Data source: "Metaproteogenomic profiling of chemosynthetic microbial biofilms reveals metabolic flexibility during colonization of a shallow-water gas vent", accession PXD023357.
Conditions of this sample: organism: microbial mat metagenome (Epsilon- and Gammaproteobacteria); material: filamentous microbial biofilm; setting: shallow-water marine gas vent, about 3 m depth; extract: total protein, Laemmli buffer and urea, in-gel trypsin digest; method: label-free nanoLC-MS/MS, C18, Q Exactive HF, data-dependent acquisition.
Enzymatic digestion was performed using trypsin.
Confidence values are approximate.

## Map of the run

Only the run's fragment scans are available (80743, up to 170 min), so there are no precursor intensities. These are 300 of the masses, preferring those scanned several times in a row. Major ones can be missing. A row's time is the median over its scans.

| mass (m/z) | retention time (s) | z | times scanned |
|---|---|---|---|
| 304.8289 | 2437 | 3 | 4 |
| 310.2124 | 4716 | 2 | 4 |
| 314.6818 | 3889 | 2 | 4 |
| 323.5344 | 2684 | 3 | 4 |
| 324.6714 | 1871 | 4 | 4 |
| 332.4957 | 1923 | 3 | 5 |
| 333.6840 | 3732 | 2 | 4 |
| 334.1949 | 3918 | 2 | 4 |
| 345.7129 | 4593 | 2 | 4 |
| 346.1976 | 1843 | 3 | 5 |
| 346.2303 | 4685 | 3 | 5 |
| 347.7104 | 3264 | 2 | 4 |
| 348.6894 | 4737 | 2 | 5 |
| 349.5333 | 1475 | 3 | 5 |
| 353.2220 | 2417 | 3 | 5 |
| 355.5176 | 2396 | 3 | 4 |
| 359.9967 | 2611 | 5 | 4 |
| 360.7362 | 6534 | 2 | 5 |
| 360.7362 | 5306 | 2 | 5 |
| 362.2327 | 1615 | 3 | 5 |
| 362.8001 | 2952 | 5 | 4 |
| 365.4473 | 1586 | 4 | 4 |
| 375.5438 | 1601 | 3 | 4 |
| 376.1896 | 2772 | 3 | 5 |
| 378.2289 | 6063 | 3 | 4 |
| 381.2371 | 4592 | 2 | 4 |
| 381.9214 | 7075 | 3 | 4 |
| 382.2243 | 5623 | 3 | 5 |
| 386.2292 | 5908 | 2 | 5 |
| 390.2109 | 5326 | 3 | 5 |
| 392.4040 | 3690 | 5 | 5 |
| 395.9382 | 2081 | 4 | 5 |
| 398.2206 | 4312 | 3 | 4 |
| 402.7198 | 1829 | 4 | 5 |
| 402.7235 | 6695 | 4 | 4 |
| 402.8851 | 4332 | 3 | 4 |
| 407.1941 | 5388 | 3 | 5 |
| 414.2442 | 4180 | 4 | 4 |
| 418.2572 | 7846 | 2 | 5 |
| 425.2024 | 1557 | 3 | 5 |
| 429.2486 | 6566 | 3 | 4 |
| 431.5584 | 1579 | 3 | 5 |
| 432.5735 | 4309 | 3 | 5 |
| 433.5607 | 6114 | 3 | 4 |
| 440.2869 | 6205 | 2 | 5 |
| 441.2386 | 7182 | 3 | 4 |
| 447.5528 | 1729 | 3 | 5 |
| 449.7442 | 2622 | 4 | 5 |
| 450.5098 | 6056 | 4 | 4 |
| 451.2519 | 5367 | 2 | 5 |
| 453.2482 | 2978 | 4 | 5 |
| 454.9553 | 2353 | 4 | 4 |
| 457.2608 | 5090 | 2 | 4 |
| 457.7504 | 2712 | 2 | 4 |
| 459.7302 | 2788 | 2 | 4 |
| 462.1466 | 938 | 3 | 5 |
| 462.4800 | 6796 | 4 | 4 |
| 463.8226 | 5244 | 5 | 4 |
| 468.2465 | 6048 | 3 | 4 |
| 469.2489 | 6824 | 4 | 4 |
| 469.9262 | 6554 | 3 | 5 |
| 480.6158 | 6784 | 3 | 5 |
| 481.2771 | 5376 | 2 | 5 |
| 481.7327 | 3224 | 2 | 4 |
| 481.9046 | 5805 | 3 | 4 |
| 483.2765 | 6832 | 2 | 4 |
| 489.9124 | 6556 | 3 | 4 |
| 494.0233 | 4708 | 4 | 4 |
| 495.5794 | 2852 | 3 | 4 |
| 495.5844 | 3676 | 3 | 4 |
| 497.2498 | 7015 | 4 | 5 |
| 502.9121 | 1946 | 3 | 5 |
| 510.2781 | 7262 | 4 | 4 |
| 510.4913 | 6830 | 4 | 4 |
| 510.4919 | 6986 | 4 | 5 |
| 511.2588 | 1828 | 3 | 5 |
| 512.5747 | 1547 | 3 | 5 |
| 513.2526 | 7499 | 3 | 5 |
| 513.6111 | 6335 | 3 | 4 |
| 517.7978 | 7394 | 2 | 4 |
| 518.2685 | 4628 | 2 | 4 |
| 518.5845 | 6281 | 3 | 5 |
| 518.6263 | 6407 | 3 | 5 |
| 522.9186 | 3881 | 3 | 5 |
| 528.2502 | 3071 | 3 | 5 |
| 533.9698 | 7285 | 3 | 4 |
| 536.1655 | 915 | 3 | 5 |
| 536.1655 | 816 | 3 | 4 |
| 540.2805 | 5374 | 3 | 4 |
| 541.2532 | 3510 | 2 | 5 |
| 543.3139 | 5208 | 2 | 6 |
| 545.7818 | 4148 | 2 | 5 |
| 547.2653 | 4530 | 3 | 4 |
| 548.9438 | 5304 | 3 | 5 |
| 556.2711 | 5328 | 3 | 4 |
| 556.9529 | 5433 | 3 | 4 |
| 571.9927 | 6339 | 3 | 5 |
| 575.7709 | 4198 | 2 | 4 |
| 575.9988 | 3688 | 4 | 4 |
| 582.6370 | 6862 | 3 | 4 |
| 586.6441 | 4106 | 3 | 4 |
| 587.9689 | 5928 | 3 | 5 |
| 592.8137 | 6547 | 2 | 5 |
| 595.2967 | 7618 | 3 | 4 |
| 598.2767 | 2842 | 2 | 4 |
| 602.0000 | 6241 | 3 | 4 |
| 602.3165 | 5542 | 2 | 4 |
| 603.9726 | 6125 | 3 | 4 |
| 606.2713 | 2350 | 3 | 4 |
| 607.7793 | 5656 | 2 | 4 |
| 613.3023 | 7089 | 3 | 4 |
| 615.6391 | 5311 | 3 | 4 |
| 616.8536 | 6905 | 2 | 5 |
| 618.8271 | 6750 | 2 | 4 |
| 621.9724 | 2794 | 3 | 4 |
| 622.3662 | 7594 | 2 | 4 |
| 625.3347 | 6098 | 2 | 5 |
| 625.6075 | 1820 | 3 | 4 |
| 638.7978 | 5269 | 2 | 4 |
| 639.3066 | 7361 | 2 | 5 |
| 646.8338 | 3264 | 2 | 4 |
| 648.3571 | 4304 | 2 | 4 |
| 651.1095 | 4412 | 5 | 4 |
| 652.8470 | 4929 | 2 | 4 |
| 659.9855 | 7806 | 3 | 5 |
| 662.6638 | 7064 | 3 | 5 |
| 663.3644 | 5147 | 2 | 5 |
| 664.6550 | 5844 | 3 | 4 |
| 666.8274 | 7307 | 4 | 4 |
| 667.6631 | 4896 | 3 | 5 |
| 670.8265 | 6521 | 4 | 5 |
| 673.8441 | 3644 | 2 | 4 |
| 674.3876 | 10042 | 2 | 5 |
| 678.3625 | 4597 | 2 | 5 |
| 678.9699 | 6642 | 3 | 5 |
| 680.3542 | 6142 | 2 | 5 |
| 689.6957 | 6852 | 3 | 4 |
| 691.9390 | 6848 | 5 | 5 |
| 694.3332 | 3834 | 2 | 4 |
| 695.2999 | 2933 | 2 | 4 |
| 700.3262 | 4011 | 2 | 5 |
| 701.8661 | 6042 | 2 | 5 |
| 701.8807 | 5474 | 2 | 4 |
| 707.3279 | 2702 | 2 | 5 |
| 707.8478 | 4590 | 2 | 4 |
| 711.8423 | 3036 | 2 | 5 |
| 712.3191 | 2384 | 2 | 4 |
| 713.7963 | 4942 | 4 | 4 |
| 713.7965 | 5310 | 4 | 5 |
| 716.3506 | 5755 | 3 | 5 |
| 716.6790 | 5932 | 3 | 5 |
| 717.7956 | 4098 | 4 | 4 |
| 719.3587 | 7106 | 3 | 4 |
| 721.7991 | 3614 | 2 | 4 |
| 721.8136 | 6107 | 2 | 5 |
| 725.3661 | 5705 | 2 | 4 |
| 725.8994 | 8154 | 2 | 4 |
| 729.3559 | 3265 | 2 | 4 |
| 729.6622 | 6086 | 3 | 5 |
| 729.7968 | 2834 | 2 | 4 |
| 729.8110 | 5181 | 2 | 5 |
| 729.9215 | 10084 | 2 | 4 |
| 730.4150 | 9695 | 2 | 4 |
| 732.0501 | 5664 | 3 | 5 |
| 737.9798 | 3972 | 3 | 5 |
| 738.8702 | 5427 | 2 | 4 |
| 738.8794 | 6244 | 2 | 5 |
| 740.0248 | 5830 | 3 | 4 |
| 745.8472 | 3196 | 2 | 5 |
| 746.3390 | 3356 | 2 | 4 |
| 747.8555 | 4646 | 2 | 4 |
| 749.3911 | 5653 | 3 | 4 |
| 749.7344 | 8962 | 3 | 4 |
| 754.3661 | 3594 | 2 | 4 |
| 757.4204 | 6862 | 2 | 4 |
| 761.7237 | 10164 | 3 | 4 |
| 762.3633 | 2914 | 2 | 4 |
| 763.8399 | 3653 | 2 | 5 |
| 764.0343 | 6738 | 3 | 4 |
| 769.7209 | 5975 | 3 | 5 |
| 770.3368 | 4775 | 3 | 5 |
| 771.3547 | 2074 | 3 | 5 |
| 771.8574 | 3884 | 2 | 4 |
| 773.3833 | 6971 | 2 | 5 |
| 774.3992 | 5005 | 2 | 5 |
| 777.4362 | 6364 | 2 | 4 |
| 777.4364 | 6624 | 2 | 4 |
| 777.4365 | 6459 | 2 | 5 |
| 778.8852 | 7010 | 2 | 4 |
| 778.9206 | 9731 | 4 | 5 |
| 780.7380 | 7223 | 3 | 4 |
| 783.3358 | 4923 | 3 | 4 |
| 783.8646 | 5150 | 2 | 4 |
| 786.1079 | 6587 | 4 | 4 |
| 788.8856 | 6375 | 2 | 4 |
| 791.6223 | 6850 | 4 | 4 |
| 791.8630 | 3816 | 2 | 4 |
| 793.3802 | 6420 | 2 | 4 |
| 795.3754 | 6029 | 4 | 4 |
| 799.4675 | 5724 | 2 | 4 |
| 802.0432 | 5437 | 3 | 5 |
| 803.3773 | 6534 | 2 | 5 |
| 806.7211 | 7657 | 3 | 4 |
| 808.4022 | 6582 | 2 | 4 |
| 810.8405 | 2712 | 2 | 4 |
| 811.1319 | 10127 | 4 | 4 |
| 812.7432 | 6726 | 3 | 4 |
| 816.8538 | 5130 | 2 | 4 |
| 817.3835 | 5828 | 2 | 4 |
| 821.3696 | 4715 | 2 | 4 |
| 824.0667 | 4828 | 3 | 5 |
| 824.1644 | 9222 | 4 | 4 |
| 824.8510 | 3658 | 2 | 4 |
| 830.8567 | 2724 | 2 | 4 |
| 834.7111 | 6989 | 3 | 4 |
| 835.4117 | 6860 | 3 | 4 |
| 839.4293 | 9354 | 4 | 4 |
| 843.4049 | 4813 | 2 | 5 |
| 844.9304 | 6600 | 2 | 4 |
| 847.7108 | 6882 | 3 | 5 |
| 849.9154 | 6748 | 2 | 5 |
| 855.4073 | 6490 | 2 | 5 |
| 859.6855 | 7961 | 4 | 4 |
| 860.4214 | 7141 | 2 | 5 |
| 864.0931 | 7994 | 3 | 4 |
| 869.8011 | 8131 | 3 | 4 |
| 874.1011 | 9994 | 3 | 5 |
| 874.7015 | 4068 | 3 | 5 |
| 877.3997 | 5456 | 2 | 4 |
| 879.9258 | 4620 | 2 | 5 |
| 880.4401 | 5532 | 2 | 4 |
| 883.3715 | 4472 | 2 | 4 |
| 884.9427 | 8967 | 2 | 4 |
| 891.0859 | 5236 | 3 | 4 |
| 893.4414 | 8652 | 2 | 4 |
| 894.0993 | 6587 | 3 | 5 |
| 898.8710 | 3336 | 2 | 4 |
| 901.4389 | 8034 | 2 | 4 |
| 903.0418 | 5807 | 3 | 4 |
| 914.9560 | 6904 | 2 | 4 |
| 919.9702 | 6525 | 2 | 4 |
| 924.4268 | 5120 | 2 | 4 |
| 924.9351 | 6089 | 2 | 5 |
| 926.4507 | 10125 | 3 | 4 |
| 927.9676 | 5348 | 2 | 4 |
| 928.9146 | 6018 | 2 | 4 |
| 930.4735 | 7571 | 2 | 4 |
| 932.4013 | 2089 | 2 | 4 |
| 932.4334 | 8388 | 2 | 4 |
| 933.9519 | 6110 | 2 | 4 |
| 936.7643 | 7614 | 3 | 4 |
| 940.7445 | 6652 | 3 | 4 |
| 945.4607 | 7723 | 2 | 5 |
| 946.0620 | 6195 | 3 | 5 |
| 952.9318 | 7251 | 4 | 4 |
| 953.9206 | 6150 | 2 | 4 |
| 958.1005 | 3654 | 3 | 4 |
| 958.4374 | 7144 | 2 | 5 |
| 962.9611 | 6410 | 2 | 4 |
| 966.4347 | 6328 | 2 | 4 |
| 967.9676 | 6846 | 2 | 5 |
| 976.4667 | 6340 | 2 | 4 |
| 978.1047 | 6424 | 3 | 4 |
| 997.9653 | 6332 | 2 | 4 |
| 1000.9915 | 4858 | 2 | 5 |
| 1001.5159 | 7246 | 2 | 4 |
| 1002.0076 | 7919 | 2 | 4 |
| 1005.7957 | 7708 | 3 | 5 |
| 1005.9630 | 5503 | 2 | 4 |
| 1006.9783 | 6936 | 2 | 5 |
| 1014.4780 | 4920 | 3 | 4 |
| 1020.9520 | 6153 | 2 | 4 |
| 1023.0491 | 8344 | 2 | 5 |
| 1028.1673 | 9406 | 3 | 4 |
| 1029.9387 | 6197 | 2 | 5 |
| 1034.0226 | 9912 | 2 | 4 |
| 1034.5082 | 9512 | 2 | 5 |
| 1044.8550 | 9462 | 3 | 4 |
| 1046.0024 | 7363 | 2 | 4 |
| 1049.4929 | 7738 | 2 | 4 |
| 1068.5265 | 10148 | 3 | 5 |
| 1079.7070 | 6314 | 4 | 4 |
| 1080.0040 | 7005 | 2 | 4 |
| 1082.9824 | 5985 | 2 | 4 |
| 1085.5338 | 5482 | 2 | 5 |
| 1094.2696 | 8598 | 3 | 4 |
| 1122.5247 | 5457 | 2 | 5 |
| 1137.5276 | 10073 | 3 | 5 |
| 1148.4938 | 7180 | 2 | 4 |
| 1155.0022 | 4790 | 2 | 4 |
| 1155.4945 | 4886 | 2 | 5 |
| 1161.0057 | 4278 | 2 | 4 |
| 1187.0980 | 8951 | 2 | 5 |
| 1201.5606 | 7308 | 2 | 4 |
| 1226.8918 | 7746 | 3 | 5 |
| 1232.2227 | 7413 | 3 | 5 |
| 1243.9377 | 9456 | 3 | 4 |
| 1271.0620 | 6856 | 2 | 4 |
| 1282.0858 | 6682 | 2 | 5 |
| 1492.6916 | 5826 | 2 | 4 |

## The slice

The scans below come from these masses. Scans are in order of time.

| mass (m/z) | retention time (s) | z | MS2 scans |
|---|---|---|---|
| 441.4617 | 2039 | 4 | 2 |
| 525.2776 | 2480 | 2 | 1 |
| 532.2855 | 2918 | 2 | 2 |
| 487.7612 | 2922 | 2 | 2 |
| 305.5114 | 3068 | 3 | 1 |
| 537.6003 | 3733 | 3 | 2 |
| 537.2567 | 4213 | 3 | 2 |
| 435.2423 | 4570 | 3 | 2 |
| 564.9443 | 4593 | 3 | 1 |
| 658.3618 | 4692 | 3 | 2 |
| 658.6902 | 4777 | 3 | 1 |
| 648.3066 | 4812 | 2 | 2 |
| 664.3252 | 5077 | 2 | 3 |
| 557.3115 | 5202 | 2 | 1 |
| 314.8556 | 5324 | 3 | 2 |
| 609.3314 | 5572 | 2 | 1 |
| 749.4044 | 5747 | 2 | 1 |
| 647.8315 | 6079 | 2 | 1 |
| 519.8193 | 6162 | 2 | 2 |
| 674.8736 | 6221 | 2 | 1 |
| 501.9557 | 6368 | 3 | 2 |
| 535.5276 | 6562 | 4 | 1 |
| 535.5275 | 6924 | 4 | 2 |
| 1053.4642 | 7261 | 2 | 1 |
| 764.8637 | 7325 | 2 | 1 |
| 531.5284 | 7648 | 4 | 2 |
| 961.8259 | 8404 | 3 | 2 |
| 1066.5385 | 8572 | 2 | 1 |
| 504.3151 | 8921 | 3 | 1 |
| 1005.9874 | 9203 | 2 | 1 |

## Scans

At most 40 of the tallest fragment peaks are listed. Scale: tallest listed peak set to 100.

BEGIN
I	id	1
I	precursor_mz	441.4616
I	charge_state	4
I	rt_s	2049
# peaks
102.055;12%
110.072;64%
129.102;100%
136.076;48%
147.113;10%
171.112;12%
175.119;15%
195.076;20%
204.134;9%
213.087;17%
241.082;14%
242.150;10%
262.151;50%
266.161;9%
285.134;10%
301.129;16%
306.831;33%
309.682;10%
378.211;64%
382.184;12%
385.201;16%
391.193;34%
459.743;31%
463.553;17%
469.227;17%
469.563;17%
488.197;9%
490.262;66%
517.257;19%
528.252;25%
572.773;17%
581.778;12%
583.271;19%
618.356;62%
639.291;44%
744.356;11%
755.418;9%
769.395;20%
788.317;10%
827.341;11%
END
Sequence: EEVKDEDYHKVESR, near certain
Peak annotations: 102.06 -> a1 | 110.07 -> imm H | 136.08 -> imm Y | 175.12 -> y1 | 241.08 -> b2-H2O | 262.15 -> y2 | 266.16 -> internal HK | 301.13 -> internal YH | 306.83 -> y7³⁺ | 309.68 -> y5²⁺ | 378.21 -> y6²⁺ | 391.19 -> y3 | 459.74 -> y7²⁺ | 469.23 -> y11³⁺ | 469.56 -> y11³⁺ M+1 | 488.20 -> internal KDED | 490.26 -> y4 | 517.26 -> y8²⁺ | 572.77 -> y9-H2O²⁺ | 581.78 -> y9²⁺ | 583.27 -> b5-H2O | 618.36 -> y5 | 639.29 -> y10²⁺ | 744.36 -> y12-NH3²⁺ | 755.42 -> y6 | 827.34 -> b7-H2O

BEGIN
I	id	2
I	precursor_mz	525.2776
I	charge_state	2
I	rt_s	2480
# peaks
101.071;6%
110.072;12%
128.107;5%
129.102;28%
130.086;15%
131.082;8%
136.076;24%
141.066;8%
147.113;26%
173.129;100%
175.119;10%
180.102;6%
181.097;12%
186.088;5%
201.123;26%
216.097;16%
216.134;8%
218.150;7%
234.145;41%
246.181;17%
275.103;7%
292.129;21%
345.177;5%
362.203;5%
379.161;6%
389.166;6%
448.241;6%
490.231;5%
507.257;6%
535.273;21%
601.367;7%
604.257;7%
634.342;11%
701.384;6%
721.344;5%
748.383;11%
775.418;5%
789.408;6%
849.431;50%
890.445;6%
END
Sequence: TVTNVSSDVK, near certain
Peak annotations: 129.10 -> y1-H2O | 130.09 -> y1-NH3 | 147.11 -> y1 | 173.13 -> a2 | 201.12 -> b2 | 216.10 -> internal TN | 246.18 -> y2 | 389.17 -> internal VSSD | 448.24 -> y4 | 535.27 -> y5 | 634.34 -> y6 | 748.38 -> y7 | 849.43 -> y8

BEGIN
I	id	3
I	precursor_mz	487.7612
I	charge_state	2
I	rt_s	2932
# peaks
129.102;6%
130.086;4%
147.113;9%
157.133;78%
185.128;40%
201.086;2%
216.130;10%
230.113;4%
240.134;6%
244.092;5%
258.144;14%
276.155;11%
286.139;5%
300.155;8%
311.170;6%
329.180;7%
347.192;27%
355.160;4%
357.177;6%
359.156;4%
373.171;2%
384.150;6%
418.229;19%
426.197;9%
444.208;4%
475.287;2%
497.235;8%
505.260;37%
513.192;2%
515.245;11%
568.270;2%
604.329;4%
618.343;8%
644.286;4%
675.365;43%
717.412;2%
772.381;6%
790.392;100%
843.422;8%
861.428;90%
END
Sequence: IADGLSAAEK, near certain
Peak annotations: 129.10 -> y1-H2O | 130.09 -> y1-NH3 | 147.11 -> y1 | 157.13 -> a2 | 185.13 -> b2 | 201.09 -> internal AE | 230.11 -> internal SAA | 244.09 -> internal ADG | 258.14 -> y2-H2O | 276.16 -> y2 | 286.14 -> internal DGL | 300.16 -> b3 | 329.18 -> y3-H2O | 347.19 -> y3 | 357.18 -> b4 | 359.16 -> internal SAAE | 373.17 -> internal DGLS | 418.23 -> y4 | 505.26 -> y5 | 618.34 -> y6 | 675.37 -> y7 | 772.38 -> y8-H2O | 790.39 -> y8 | 843.42 -> y9-H2O | 861.43 -> y9

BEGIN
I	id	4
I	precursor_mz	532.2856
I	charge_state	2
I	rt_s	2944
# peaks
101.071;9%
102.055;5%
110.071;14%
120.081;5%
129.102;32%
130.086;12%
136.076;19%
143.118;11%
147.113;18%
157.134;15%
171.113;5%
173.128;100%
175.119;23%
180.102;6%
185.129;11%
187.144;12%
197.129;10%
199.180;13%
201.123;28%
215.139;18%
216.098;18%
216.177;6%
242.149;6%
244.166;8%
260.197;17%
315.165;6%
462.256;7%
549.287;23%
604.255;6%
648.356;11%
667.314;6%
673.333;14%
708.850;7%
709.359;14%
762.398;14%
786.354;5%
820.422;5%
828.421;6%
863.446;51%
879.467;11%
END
Sequence: none found

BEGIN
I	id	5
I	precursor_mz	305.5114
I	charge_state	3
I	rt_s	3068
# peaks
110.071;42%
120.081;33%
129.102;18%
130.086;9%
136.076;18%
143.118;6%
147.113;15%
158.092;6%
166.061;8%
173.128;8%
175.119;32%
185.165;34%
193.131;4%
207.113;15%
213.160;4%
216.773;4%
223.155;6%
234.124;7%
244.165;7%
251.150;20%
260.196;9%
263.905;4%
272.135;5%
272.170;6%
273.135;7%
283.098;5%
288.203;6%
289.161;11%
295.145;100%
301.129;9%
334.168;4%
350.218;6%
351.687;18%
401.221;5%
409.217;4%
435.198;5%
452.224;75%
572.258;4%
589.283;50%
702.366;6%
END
Sequence: unknown

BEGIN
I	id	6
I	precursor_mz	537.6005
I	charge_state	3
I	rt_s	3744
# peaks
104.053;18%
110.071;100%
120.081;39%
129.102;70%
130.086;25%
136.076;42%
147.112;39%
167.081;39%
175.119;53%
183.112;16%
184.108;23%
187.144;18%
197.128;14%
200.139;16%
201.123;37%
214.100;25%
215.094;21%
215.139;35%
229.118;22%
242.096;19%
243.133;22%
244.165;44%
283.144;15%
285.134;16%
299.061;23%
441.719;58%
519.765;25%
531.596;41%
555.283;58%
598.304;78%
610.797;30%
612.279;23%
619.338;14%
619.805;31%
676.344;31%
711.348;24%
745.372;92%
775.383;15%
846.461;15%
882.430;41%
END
Sequence: QMLEAGVHFGHQTR, near certain
Peak annotations: 104.05 -> imm M | 110.07 -> imm H | 120.08 -> imm F | 175.12 -> y1 | 215.14 -> internal LE-CO | 242.10 -> b2-H2O | 243.13 -> internal LE | 285.13 -> internal HF | 441.72 -> y7²⁺ | 519.77 -> y9²⁺ | 531.60 -> precursor-H2O³⁺ | 555.28 -> y10²⁺ | 598.30 -> y5 | 610.80 -> y11-H2O²⁺ | 612.28 -> b6-H2O | 619.81 -> y11²⁺ | 676.34 -> y12²⁺ | 711.35 -> b7-H2O | 745.37 -> y6 | 882.43 -> y7

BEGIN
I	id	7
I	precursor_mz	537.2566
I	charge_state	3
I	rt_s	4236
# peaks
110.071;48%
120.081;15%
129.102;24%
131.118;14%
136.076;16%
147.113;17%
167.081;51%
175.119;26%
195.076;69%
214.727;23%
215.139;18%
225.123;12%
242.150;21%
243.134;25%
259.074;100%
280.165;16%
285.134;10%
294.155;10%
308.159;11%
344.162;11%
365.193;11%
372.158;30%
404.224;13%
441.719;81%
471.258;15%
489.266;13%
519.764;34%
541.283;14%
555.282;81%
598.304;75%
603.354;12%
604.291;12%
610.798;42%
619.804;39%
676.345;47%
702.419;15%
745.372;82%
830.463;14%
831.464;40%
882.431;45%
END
Against scan 6, this peptide measures about 1.03 Da lighter. Shared peaks include scan 6's y5, y6, y7, y7²⁺, y9²⁺, y10²⁺, y11²⁺ and y12²⁺.
Sequence: [Gln->pyro-Glu]-QM[Oxidation]LEAGVHFGHQTR, near certain
Peak annotations: 110.07 -> imm H | 120.08 -> imm F | 175.12 -> y1 | 195.08 -> b2-CH4SO | 215.14 -> internal LE-CO | 225.12 -> internal LE-H2O | 243.13 -> internal LE | 259.07 -> b2 | 285.13 -> internal HF | 294.16 -> internal GVH | 308.16 -> b3-CH4SO | 344.16 -> a3 | 365.19 -> internal AGVH | 372.16 -> b3 | 404.22 -> y3 | 441.72 -> y7²⁺ | 519.76 -> y9²⁺ | 541.28 -> y4 | 555.28 -> y10²⁺ | 598.30 -> y5 | 610.80 -> y11-H2O²⁺ | 619.80 -> y11²⁺ | 676.35 -> y12²⁺ | 745.37 -> y6 | 882.43 -> y7

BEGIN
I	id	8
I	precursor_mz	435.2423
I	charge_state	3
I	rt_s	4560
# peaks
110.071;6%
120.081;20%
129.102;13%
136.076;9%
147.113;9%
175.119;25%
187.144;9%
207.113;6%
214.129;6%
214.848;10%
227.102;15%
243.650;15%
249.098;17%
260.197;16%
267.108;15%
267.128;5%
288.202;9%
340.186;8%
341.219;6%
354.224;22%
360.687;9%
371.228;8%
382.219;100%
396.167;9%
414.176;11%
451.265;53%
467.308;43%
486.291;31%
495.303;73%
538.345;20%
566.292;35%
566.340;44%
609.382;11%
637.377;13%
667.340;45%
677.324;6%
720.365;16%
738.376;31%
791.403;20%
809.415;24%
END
Sequence: RGPAIAATDYIR, near certain
Peak annotations: 136.08 -> imm Y | 175.12 -> y1 | 214.13 -> b2 | 288.20 -> y2 | 354.22 -> a4 | 360.69 -> y6-H2O²⁺ | 382.22 -> b4 | 451.27 -> y3 | 467.31 -> a5 | 495.30 -> b5 | 538.35 -> a6 | 566.29 -> y4 | 566.34 -> b6 | 609.38 -> a7 | 637.38 -> b7 | 667.34 -> y5 | 720.37 -> y6-H2O | 738.38 -> y6 | 791.40 -> y7-H2O | 809.42 -> y7

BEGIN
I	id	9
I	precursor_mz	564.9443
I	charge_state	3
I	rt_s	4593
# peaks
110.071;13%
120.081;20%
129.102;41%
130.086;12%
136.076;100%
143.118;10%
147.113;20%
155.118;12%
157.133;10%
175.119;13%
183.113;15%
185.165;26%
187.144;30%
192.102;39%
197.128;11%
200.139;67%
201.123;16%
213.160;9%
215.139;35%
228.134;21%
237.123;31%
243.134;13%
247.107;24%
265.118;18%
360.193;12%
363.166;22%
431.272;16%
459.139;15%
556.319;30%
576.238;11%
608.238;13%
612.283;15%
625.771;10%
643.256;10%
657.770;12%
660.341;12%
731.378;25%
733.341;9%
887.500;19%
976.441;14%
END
Sequence: NLLEYDDVANDQRK, very likely
Peak annotations: 129.10 -> y1-H2O | 130.09 -> y1-NH3 | 136.08 -> imm Y | 147.11 -> y1 | 200.14 -> a2 | 228.13 -> b2 | 431.27 -> y3 | 612.28 -> y10²⁺ | 660.34 -> y5 | 731.38 -> y6 | 733.34 -> y12²⁺

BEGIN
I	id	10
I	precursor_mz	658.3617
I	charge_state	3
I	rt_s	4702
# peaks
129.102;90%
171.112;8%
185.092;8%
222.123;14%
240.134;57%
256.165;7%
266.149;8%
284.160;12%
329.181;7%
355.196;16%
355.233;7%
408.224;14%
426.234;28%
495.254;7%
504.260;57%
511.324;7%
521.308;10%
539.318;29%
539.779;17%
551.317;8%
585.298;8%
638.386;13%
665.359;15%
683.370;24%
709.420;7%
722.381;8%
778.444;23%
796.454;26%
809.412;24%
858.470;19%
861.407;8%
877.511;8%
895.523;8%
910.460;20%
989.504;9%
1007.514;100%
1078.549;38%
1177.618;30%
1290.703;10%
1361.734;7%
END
Sequence: EKPSVAAIVAPTSGNKFEK, near certain
Peak annotations: 129.10 -> y1-H2O | 171.11 -> internal VA | 185.09 -> internal PS | 240.13 -> b2-H2O | 256.17 -> internal AAI | 266.15 -> internal PSV-H2O | 284.16 -> internal PSV | 329.18 -> internal SVAA | 355.20 -> b3 | 355.23 -> internal VAAI | 426.23 -> internal PSVAA | 495.25 -> y9-H2O²⁺ | 504.26 -> y9²⁺ | 539.32 -> internal PSVAAI | 539.78 -> y10²⁺ | 551.32 -> y4 | 585.30 -> internal PTSGNK | 665.36 -> y5 | 683.37 -> b7 | 722.38 -> y6 | 778.44 -> b8-H2O | 796.45 -> b8 | 809.41 -> y7 | 858.47 -> y17²⁺ | 877.51 -> b9-H2O | 895.52 -> b9 | 910.46 -> y8 | 989.50 -> y9-H2O | 1007.51 -> y9 | 1078.55 -> y10 | 1177.62 -> y11 | 1290.70 -> y12 | 1361.73 -> y13

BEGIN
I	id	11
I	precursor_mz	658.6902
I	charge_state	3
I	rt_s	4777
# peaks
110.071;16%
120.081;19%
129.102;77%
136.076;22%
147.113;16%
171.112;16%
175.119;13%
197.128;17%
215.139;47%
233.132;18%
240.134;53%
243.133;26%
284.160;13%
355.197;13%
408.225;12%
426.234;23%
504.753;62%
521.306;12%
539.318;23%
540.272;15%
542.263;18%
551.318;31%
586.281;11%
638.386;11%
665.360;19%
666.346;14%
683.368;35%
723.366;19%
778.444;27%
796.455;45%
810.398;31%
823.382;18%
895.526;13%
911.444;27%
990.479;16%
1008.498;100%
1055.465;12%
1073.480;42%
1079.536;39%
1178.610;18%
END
Against scan 10, this peptide measures about 0.99 Da heavier. Recurring here: scan 10's b3, b7, b8, b9 and y4. Moved by the same mass: scan 10's y5 to 666.35, y6 to 723.37, y7 to 810.40, y8 to 911.44, y9 to 1008.50.
Sequence: EKPSVAAIVAPTSGN[Deamidated]KFEK, near certain
Peak annotations: 120.08 -> imm F | 129.10 -> y1-H2O | 147.11 -> y1 | 171.11 -> internal VA | 240.13 -> b2-H2O | 284.16 -> internal PSV | 355.20 -> b3 | 426.23 -> internal PSVAA | 504.75 -> y9²⁺ | 539.32 -> internal PSVAAI | 540.27 -> y10²⁺ | 551.32 -> y4 | 586.28 -> internal PTSGN[Deamidated]K | 665.36 -> b7-H2O | 666.35 -> y5 | 683.37 -> b7 | 723.37 -> y6 | 778.44 -> b8-H2O | 796.46 -> b8 | 810.40 -> y7 | 895.53 -> b9 | 911.44 -> y8 | 990.48 -> y9-H2O | 1008.50 -> y9 | 1079.54 -> y10 | 1178.61 -> y11

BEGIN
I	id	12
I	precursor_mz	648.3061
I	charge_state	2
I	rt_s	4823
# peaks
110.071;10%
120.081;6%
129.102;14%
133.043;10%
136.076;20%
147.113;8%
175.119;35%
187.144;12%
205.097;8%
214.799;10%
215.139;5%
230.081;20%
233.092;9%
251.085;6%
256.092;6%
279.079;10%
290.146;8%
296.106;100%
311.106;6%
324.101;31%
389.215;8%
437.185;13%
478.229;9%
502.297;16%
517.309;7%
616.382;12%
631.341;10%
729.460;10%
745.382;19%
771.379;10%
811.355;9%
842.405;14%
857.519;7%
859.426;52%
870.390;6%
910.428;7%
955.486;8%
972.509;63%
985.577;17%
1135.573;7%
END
Sequence: C[Carbamidomethyl]YLNNELVDR, near certain
Peak annotations: 133.04 -> a1 | 136.08 -> imm Y | 175.12 -> y1 | 290.15 -> y2 | 296.11 -> a2 | 324.10 -> b2 | 389.22 -> y3 | 437.19 -> b3 | 502.30 -> y4 | 631.34 -> y5 | 745.38 -> y6 | 842.41 -> y7-NH3 | 859.43 -> y7 | 955.49 -> y8-NH3 | 972.51 -> y8 | 1135.57 -> y9

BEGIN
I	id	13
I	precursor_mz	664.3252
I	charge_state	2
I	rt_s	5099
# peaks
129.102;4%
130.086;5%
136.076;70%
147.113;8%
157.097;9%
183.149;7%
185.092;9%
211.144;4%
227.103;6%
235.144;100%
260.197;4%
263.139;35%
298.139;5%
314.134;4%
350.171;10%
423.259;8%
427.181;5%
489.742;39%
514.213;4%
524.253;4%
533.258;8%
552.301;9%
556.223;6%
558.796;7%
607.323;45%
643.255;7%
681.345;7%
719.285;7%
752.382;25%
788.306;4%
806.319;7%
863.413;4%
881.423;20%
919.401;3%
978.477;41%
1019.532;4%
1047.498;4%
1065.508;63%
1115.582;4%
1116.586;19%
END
Sequence: YVSPEAEEYLK, near certain
Peak annotations: 129.10 -> y1-H2O | 130.09 -> y1-NH3 | 136.08 -> imm Y | 147.11 -> y1 | 157.10 -> internal SP-CO | 185.09 -> internal SP | 227.10 -> internal PE | 235.14 -> a2 | 260.20 -> y2 | 263.14 -> b2 | 298.14 -> internal PEA | 314.13 -> internal SPE | 350.17 -> b3 | 423.26 -> y3 | 427.18 -> internal PEAE | 489.74 -> y8²⁺ | 524.25 -> y9-H2O²⁺ | 533.26 -> y9²⁺ | 552.30 -> y4 | 556.22 -> internal PEAEE | 681.35 -> y5 | 719.29 -> internal PEAEEY | 752.38 -> y6 | 863.41 -> y7-H2O | 881.42 -> y7 | 978.48 -> y8 | 1047.50 -> y9-H2O | 1065.51 -> y9

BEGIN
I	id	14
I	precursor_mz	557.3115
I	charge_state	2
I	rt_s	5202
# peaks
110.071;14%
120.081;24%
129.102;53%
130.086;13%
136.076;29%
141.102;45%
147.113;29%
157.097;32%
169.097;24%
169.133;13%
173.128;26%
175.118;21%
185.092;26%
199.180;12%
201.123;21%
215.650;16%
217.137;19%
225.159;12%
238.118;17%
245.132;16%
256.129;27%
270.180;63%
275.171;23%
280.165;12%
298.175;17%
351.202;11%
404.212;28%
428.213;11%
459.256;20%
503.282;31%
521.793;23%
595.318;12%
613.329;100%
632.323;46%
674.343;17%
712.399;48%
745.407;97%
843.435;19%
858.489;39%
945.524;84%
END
Sequence: APSILQ[Deamidated]VEGAK, near certain
Peak annotations: 129.10 -> y1-H2O | 130.09 -> y1-NH3 | 141.10 -> a2 | 147.11 -> y1 | 157.10 -> internal PS-CO | 169.10 -> b2 | 185.09 -> internal PS | 201.12 -> y2-NH3 | 238.12 -> b3-H2O | 256.13 -> b3 | 275.17 -> y3 | 280.17 -> internal PSI-H2O | 298.18 -> internal PSI | 351.20 -> b4-H2O | 404.21 -> y4 | 503.28 -> y5 | 521.79 -> y10²⁺ | 632.32 -> y6 | 745.41 -> y7 | 858.49 -> y8 | 945.52 -> y9

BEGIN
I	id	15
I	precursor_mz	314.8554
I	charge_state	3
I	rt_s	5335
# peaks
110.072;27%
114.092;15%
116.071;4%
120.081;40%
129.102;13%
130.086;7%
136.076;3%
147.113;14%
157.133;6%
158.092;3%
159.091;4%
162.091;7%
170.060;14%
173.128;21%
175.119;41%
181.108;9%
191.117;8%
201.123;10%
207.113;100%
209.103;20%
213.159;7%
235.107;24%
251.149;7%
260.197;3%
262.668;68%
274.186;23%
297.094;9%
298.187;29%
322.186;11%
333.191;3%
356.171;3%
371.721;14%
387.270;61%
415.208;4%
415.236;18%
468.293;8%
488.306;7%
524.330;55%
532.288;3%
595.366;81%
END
Sequence: LFSAHIVR, likely; or LSFAHIVR, long shot
Peak annotations, assuming the first: 110.07 -> imm H | 120.08 -> imm F | 158.09 -> y1-NH3 | 175.12 -> y1 | 181.11 -> internal AH-CO | 207.11 -> internal FS-CO | 209.10 -> internal AH | 213.16 -> internal IV | 235.11 -> internal FS | 251.15 -> internal HI | 262.67 -> y4²⁺ | 274.19 -> y2 | 298.19 -> y5²⁺ | 322.19 -> internal AHI | 333.19 -> y6-NH3²⁺ | 387.27 -> y3 | 415.24 -> y7²⁺ | 524.33 -> y4 | 595.37 -> y5

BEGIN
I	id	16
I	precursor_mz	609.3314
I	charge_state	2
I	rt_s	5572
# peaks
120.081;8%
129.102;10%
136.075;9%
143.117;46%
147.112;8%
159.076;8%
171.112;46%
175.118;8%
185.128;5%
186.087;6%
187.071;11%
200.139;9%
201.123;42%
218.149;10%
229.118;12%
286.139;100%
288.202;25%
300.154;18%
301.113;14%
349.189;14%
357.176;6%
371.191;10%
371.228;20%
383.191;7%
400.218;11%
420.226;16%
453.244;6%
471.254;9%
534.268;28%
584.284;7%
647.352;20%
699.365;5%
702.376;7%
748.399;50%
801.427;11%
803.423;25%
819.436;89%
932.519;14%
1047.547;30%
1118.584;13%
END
Sequence: VADIATINAMAK, near certain
Peak annotations: 129.10 -> y1-H2O | 143.12 -> a2 | 147.11 -> y1 | 159.08 -> internal AD-CO | 171.11 -> b2 | 185.13 -> internal IA | 186.09 -> internal NA | 187.07 -> internal AD | 200.14 -> y2-H2O | 201.12 -> y2-NH3 | 218.15 -> y2 | 229.12 -> internal DI | 286.14 -> b3 | 300.15 -> internal ADI | 349.19 -> y3 | 371.19 -> internal ADIA | 400.22 -> internal ATIN | 420.23 -> y4 | 534.27 -> y5 | 647.35 -> y6 | 748.40 -> y7 | 801.43 -> y8-H2O | 819.44 -> y8 | 932.52 -> y9 | 1047.55 -> y10 | 1118.58 -> y11

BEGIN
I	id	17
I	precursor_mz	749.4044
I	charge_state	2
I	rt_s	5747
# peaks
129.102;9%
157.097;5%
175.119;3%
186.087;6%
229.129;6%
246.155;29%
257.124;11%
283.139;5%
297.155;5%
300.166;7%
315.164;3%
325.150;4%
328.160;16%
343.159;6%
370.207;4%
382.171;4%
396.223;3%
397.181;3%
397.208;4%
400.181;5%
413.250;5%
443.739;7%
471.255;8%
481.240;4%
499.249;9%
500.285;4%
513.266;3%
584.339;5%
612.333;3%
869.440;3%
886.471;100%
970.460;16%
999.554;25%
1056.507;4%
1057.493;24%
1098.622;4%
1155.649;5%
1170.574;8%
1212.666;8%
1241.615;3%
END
Sequence: GVEGGVIPSLQQSGR[Methyl], toss-up
Peak annotations: 129.10 -> a2 | 157.10 -> b2 | 229.13 -> y2-NH3 | 246.16 -> y2 | 257.12 -> internal QQ | 315.16 -> a4 | 325.15 -> b4-H2O | 343.16 -> b4 | 370.21 -> internal LQQ | 382.17 -> b5-H2O | 400.18 -> b5 | 443.74 -> y8²⁺ | 471.26 -> a6 | 481.24 -> b6-H2O | 499.25 -> b6 | 500.29 -> y9²⁺ | 584.34 -> a7 | 612.33 -> b7 | 869.44 -> y8-NH3 | 886.47 -> y8 | 999.55 -> y9 | 1098.62 -> y10 | 1155.65 -> y11 | 1212.67 -> y12

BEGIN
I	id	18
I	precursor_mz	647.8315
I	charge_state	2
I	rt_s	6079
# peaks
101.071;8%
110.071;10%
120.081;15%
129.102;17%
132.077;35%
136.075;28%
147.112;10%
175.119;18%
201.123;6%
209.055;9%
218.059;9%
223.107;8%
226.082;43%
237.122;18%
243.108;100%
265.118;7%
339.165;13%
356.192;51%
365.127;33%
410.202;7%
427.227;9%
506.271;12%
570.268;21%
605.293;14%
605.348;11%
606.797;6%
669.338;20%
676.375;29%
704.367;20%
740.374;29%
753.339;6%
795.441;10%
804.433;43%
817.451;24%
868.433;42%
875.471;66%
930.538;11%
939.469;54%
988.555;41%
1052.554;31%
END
Sequence: C[Carbamidomethyl]GFIIVSASGGAR, very likely
Peak annotations: 120.08 -> imm F | 175.12 -> y1 | 218.06 -> b2 | 365.13 -> b3 | 605.29 -> y7 | 704.37 -> y8 | 817.45 -> y9 | 930.54 -> y10

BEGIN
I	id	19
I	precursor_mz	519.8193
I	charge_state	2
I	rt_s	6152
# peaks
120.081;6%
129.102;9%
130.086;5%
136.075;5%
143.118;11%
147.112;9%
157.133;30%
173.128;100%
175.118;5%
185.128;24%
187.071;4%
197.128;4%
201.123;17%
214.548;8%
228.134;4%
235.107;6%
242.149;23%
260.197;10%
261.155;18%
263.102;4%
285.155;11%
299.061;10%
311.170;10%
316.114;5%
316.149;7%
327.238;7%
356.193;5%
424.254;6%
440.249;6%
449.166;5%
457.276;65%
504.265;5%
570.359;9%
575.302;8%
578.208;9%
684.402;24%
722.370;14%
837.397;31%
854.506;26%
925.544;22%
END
Sequence: IAGINLPVNK, toss-up; or IAGINIPVNK, toss-up
Peak annotations, assuming the first: 129.10 -> y1-H2O | 130.09 -> y1-NH3 | 147.11 -> y1 | 157.13 -> a2 | 185.13 -> b2 | 197.13 -> internal PV | 228.13 -> internal IN | 242.15 -> b3 | 261.16 -> y2 | 285.16 -> internal GIN | 311.17 -> internal PVN | 356.19 -> internal AGIN | 424.25 -> internal NLPV | 440.25 -> y4-NH3 | 457.28 -> y4 | 570.36 -> y5 | 684.40 -> y6 | 854.51 -> y8 | 925.54 -> y9

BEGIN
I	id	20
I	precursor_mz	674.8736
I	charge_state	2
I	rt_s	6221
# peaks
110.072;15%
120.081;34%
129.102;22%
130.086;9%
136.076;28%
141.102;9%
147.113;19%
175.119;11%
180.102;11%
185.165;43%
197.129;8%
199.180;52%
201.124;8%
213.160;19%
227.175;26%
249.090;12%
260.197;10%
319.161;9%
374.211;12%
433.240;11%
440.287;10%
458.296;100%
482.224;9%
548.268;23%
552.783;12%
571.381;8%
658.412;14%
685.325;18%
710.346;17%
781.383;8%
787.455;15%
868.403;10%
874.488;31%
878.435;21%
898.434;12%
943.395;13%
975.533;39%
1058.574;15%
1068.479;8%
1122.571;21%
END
Sequence: LLM[Oxidation]TSESIPTLK, near certain
Peak annotations: 129.10 -> y1-H2O | 130.09 -> y1-NH3 | 147.11 -> y1 | 199.18 -> a2 | 201.12 -> internal SI | 227.18 -> b2 | 249.09 -> internal M[Oxidation]T | 260.20 -> y2 | 374.21 -> b3 | 440.29 -> y4-H2O | 458.30 -> y4 | 552.78 -> y10-H2O²⁺ | 571.38 -> y5 | 658.41 -> y6 | 787.46 -> y7 | 874.49 -> y8 | 975.53 -> y9 | 1058.57 -> y10-CH4SO | 1122.57 -> y10
Apparently also in the isolation window: IPGETNTDDLSPASEAFTR/3 at m/z 674.32, with 175.12 -> y1 | 710.35 -> y6 | 781.38 -> y7 | 878.44 -> y8 | 943.40 -> b9

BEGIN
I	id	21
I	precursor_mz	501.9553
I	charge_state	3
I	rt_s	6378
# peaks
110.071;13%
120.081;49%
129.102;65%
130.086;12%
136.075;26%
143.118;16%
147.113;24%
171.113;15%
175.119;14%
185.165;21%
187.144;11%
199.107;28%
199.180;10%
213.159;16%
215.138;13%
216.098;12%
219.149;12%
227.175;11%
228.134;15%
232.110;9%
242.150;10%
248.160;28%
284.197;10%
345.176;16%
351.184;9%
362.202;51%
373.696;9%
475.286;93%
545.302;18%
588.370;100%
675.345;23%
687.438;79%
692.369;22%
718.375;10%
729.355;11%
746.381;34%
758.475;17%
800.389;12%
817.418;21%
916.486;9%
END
Sequence: IKFDGNAAVILNTK, near certain
Peak annotations: 120.08 -> imm F | 129.10 -> y1-H2O | 130.09 -> y1-NH3 | 143.12 -> internal AV-CO | 147.11 -> y1 | 171.11 -> internal AV | 185.17 -> internal VI-CO | 199.18 -> internal IL-CO | 213.16 -> internal VI | 216.10 -> internal NT | 227.18 -> internal IL | 228.13 -> internal LN | 242.15 -> internal AAV | 248.16 -> y2 | 284.20 -> internal AVI | 345.18 -> y3-NH3 | 362.20 -> y3 | 373.70 -> b7²⁺ | 475.29 -> y4 | 588.37 -> y5 | 675.35 -> b6 | 687.44 -> y6 | 729.36 -> b7-NH3 | 746.38 -> b7 | 758.48 -> y7 | 800.39 -> b8-NH3 | 817.42 -> b8 | 916.49 -> b9

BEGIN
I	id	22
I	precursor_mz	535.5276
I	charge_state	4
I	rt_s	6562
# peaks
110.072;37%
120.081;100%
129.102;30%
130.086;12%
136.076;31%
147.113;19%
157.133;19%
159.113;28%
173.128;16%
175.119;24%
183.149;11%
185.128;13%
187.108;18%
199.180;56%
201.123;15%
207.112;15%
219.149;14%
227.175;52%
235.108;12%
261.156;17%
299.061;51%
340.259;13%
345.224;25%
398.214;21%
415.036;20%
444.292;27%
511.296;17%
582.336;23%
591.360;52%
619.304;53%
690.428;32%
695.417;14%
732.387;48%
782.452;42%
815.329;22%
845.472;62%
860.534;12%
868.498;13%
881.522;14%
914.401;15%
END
Sequence: LTHQM[Oxidation]SASVESAVSLALHNK, very likely
Peak annotations: 110.07 -> imm H | 129.10 -> y1-H2O | 130.09 -> y1-NH3 | 147.11 -> y1 | 261.16 -> y2 | 398.21 -> y3 | 511.30 -> y4 | 582.34 -> y5 | 695.42 -> y6 | 782.45 -> y7 | 881.52 -> y8

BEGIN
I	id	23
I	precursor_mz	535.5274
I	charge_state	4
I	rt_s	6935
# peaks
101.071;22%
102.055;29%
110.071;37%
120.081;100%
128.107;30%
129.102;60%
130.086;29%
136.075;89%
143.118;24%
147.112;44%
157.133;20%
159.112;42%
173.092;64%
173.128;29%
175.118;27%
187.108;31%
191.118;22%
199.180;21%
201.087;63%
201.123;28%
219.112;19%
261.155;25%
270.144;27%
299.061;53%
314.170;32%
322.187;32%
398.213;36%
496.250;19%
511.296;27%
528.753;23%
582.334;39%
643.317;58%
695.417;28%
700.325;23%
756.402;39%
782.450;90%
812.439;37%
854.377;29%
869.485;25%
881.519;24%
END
The same precursor as scan 22, but 6 min later. The peaks in common include scan 22's y1, y2, y3, y4, y5, y6, y7 and y8.
Sequence: LTHQM[Oxidation]SASVESAVSLALHNK, very likely
Peak annotations: 101.07 -> imm Q | 102.06 -> imm E | 110.07 -> imm H | 129.10 -> y1-H2O | 130.09 -> y1-NH3 | 147.11 -> y1 | 261.16 -> y2 | 322.19 -> internal ALH | 398.21 -> y3 | 511.30 -> y4 | 582.33 -> y5 | 695.42 -> y6 | 782.45 -> y7 | 854.38 -> b8-H2O | 881.52 -> y8

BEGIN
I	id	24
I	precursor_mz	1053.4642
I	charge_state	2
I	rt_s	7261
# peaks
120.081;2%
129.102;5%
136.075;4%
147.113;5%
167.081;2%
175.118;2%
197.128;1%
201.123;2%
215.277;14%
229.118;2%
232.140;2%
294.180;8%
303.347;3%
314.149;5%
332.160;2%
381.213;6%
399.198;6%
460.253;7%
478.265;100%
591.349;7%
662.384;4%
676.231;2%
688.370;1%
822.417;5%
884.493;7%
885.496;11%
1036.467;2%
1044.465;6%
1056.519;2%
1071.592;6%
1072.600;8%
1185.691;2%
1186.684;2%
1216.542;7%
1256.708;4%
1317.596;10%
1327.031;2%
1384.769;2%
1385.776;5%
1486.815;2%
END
Sequence: ISEGC[Carbamidomethyl]NQTC[Carbamidomethyl]SFC[Carbamidomethyl]AIPSFK, very likely
Peak annotations: 120.08 -> imm F | 129.10 -> y1-H2O | 147.11 -> y1 | 201.12 -> b2 | 294.18 -> y2 | 314.15 -> internal PSF-H2O | 332.16 -> internal PSF | 381.21 -> y3 | 460.25 -> y4-H2O | 478.27 -> y4 | 591.35 -> y5 | 662.38 -> y6 | 822.42 -> y7 | 1056.52 -> y9 | 1216.54 -> y10 | 1317.60 -> y11

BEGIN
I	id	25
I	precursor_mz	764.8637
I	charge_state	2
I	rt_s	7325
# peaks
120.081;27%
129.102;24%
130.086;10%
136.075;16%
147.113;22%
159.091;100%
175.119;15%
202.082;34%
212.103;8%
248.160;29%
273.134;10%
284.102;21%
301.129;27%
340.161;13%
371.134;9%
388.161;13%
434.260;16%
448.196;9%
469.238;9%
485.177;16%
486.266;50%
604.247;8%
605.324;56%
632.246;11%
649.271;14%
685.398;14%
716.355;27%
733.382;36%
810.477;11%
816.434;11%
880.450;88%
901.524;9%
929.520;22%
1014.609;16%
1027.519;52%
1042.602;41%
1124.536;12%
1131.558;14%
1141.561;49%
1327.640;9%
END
Sequence: SNWNFFQGNSVTK, near certain
Peak annotations: 120.08 -> imm F | 129.10 -> y1-H2O | 130.09 -> y1-NH3 | 147.11 -> y1 | 159.09 -> imm W | 202.08 -> b2 | 248.16 -> y2 | 273.13 -> internal NW-CO | 301.13 -> internal NW | 371.13 -> b3-NH3 | 388.16 -> b3 | 434.26 -> y4 | 448.20 -> internal WNF | 485.18 -> b4-NH3 | 605.32 -> y6 | 632.25 -> b5-NH3 | 649.27 -> b5 | 716.36 -> y7-NH3 | 733.38 -> y7 | 880.45 -> y8 | 1027.52 -> y9 | 1124.54 -> y10-NH3 | 1141.56 -> y10 | 1327.64 -> y11

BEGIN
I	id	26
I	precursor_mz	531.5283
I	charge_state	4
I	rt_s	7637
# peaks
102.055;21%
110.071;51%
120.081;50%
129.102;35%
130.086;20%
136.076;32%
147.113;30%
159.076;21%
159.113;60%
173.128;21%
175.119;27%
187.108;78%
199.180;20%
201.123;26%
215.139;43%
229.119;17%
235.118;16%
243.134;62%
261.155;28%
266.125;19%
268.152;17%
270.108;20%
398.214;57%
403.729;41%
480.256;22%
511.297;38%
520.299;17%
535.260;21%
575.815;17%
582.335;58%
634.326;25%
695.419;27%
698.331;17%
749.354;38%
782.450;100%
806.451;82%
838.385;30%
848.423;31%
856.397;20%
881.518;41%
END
Against scan 23, the neutral mass is about 16.00 Da lighter. Shared peaks include that scan's y1, y2, y3, y4, y5, y6, y7 and y8.
Sequence: LTHQMSASVESAVSLALHNK, near certain
Peak annotations: 102.06 -> imm E | 110.07 -> imm H | 129.10 -> y1-H2O | 130.09 -> y1-NH3 | 147.11 -> y1 | 159.08 -> internal SA | 159.11 -> internal SV-CO | 173.13 -> internal SL-CO | 187.11 -> internal SV | 201.12 -> internal SL | 215.14 -> b2 | 229.12 -> internal VE | 261.16 -> y2 | 266.13 -> internal HQ | 398.21 -> y3 | 480.26 -> b4 | 511.30 -> y4 | 520.30 -> y10²⁺ | 575.82 -> y11-H2O²⁺ | 582.34 -> y5 | 695.42 -> y6 | 698.33 -> b6 | 782.45 -> y7 | 838.39 -> b8-H2O | 856.40 -> b8 | 881.52 -> y8

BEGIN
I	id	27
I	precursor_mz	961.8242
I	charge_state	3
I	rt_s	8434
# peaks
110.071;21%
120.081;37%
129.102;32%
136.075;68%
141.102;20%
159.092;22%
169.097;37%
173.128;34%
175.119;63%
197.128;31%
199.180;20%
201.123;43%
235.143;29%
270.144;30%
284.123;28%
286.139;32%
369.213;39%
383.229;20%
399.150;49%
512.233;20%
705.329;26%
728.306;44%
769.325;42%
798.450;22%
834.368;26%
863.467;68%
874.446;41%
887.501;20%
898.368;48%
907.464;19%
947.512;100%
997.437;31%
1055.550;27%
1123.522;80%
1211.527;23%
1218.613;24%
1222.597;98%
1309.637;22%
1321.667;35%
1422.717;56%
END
Sequence: YVPADDLTDPAPATTFAHLDATVVLNR, toss-up
Peak annotations: 110.07 -> imm H | 120.08 -> imm F | 136.08 -> imm Y | 175.12 -> y1 | 235.14 -> a2 | 270.14 -> internal PAT | 284.12 -> internal PAD | 399.15 -> internal PADD | 512.23 -> internal PADDL | 863.47 -> y16²⁺ | 874.45 -> y25³⁺ | 887.50 -> y8 | 907.46 -> y26³⁺ | 947.51 -> y18²⁺ | 1055.55 -> y20²⁺ | 1218.61 -> y23-NH3²⁺

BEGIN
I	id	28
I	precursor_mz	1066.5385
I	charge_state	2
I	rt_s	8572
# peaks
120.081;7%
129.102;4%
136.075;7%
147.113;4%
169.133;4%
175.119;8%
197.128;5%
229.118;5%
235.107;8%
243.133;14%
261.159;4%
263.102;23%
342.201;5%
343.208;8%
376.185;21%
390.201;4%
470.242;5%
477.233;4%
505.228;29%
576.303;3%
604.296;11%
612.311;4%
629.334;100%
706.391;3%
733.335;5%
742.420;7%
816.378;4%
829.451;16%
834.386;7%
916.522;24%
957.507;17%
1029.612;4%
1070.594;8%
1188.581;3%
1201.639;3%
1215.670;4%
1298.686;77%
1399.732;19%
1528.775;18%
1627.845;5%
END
Sequence: DFIEAETPM[Oxidation]LQVIPGGATAR, very likely
Peak annotations: 120.08 -> imm F | 175.12 -> y1 | 235.11 -> a2 | 243.13 -> internal IE | 261.16 -> internal FI | 263.10 -> b2 | 376.19 -> b3 | 390.20 -> internal FIE | 477.23 -> a4 | 505.23 -> b4 | 612.31 -> y7-NH3 | 629.33 -> y7 | 742.42 -> y8 | 1627.85 -> y16

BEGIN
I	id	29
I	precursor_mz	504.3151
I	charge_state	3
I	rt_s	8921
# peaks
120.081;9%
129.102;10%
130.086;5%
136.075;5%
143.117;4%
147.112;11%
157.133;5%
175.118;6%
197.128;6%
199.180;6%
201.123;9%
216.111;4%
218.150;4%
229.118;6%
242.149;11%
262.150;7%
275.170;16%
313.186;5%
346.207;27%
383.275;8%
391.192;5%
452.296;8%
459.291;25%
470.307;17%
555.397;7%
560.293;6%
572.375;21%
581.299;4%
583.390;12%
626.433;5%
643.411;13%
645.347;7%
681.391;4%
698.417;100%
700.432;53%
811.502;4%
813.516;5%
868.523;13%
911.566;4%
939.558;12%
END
Sequence: RLLSLDLAGLLAGAK, likely; or RLLSLDLGALLAGAK, long shot
Peak annotations, assuming the first: 129.10 -> y1-H2O | 130.09 -> y1-NH3 | 147.11 -> y1 | 201.12 -> y2-NH3 | 218.15 -> y2 | 229.12 -> internal LD | 242.15 -> internal LAG | 275.17 -> y3 | 313.19 -> internal LAGA | 346.21 -> y4 | 383.28 -> b3 | 452.30 -> b4-H2O | 459.29 -> y5 | 470.31 -> b4 | 555.40 -> a5 | 572.38 -> y6 | 583.39 -> b5 | 681.39 -> b6-NH3 | 698.42 -> b6 | 700.43 -> y8 | 811.50 -> b7 | 813.52 -> y9 | 911.57 -> a9 | 939.56 -> b9

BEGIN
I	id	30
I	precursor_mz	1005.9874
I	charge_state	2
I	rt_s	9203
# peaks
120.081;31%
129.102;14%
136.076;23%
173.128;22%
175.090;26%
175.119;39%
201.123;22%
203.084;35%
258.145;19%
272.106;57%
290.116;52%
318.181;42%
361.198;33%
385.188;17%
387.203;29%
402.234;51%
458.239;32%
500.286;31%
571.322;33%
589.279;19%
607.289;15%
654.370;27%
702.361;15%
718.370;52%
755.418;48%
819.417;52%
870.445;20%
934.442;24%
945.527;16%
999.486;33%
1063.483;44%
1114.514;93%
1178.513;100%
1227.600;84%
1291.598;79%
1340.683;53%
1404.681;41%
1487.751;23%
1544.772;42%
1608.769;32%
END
Sequence: AMSIGFLIDEDTPM[Oxidation]IWR, near certain
Peak annotations: 120.08 -> imm F | 173.13 -> internal SI-CO | 175.09 -> a2 | 175.12 -> y1 | 201.12 -> internal SI | 203.08 -> b2 | 258.15 -> internal SIG | 272.11 -> b3-H2O | 290.12 -> b3 | 318.18 -> internal IGF | 361.20 -> y2 | 385.19 -> b4-H2O | 589.28 -> b6-H2O | 607.29 -> b6 | 654.37 -> y5-CH4SO | 702.36 -> b7-H2O | 718.37 -> y5 | 755.42 -> y6-CH4SO | 819.42 -> y6 | 870.45 -> y7-CH4SO | 934.44 -> y7 | 999.49 -> y8-CH4SO | 1063.48 -> y8 | 1114.51 -> y9-CH4SO | 1178.51 -> y9 | 1227.60 -> y10-CH4SO | 1291.60 -> y10 | 1340.68 -> y11-CH4SO | 1404.68 -> y11 | 1487.75 -> y12-CH4SO | 1544.77 -> y13-CH4SO | 1608.77 -> y13

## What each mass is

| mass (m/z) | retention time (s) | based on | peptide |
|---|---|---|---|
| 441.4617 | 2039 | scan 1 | EEVKDEDYHKVESR |
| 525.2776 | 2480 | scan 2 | TVTNVSSDVK |
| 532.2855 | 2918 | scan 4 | unlabelled |
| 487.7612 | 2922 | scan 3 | IADGLSAAEK |
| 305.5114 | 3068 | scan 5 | unlabelled |
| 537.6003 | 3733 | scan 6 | QMLEAGVHFGHQTR |
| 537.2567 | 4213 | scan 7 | [Gln->pyro-Glu]-QM[Oxidation]LEAGVHFGHQTR |
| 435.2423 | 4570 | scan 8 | RGPAIAATDYIR |
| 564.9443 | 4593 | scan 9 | NLLEYDDVANDQRK |
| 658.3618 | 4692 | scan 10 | EKPSVAAIVAPTSGNKFEK |
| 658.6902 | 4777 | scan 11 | EKPSVAAIVAPTSGN[Deamidated]KFEK |
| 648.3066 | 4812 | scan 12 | C[Carbamidomethyl]YLNNELVDR |
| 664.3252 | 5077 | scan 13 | YVSPEAEEYLK |
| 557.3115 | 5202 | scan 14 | APSILQ[Deamidated]VEGAK |
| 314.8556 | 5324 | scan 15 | LFSAHIVR (uncertain) |
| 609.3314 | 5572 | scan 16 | VADIATINAMAK |
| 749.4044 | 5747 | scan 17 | GVEGGVIPSLQQSGR[Methyl] (uncertain) |
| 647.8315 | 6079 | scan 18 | C[Carbamidomethyl]GFIIVSASGGAR |
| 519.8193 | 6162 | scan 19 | IAGINLPVNK (I or L uncertain) |
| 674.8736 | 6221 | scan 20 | LLM[Oxidation]TSESIPTLK |
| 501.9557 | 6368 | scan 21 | IKFDGNAAVILNTK |
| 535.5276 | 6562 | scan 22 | LTHQM[Oxidation]SASVESAVSLALHNK |
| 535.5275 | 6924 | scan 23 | LTHQM[Oxidation]SASVESAVSLALHNK |
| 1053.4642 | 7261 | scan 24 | ISEGC[Carbamidomethyl]NQTC[Carbamidomethyl]SFC[Carbamidomethyl]AIPSFK |
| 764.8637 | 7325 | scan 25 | SNWNFFQGNSVTK |
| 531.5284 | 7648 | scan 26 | LTHQMSASVESAVSLALHNK |
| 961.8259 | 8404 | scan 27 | YVPADDLTDPAPATTFAHLDATVVLNR (uncertain) |
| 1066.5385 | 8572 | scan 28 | DFIEAETPM[Oxidation]LQVIPGGATAR |
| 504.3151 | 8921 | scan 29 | RLLSLDLAGLLAGAK (uncertain) |
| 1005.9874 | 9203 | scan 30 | AMSIGFLIDEDTPM[Oxidation]IWR |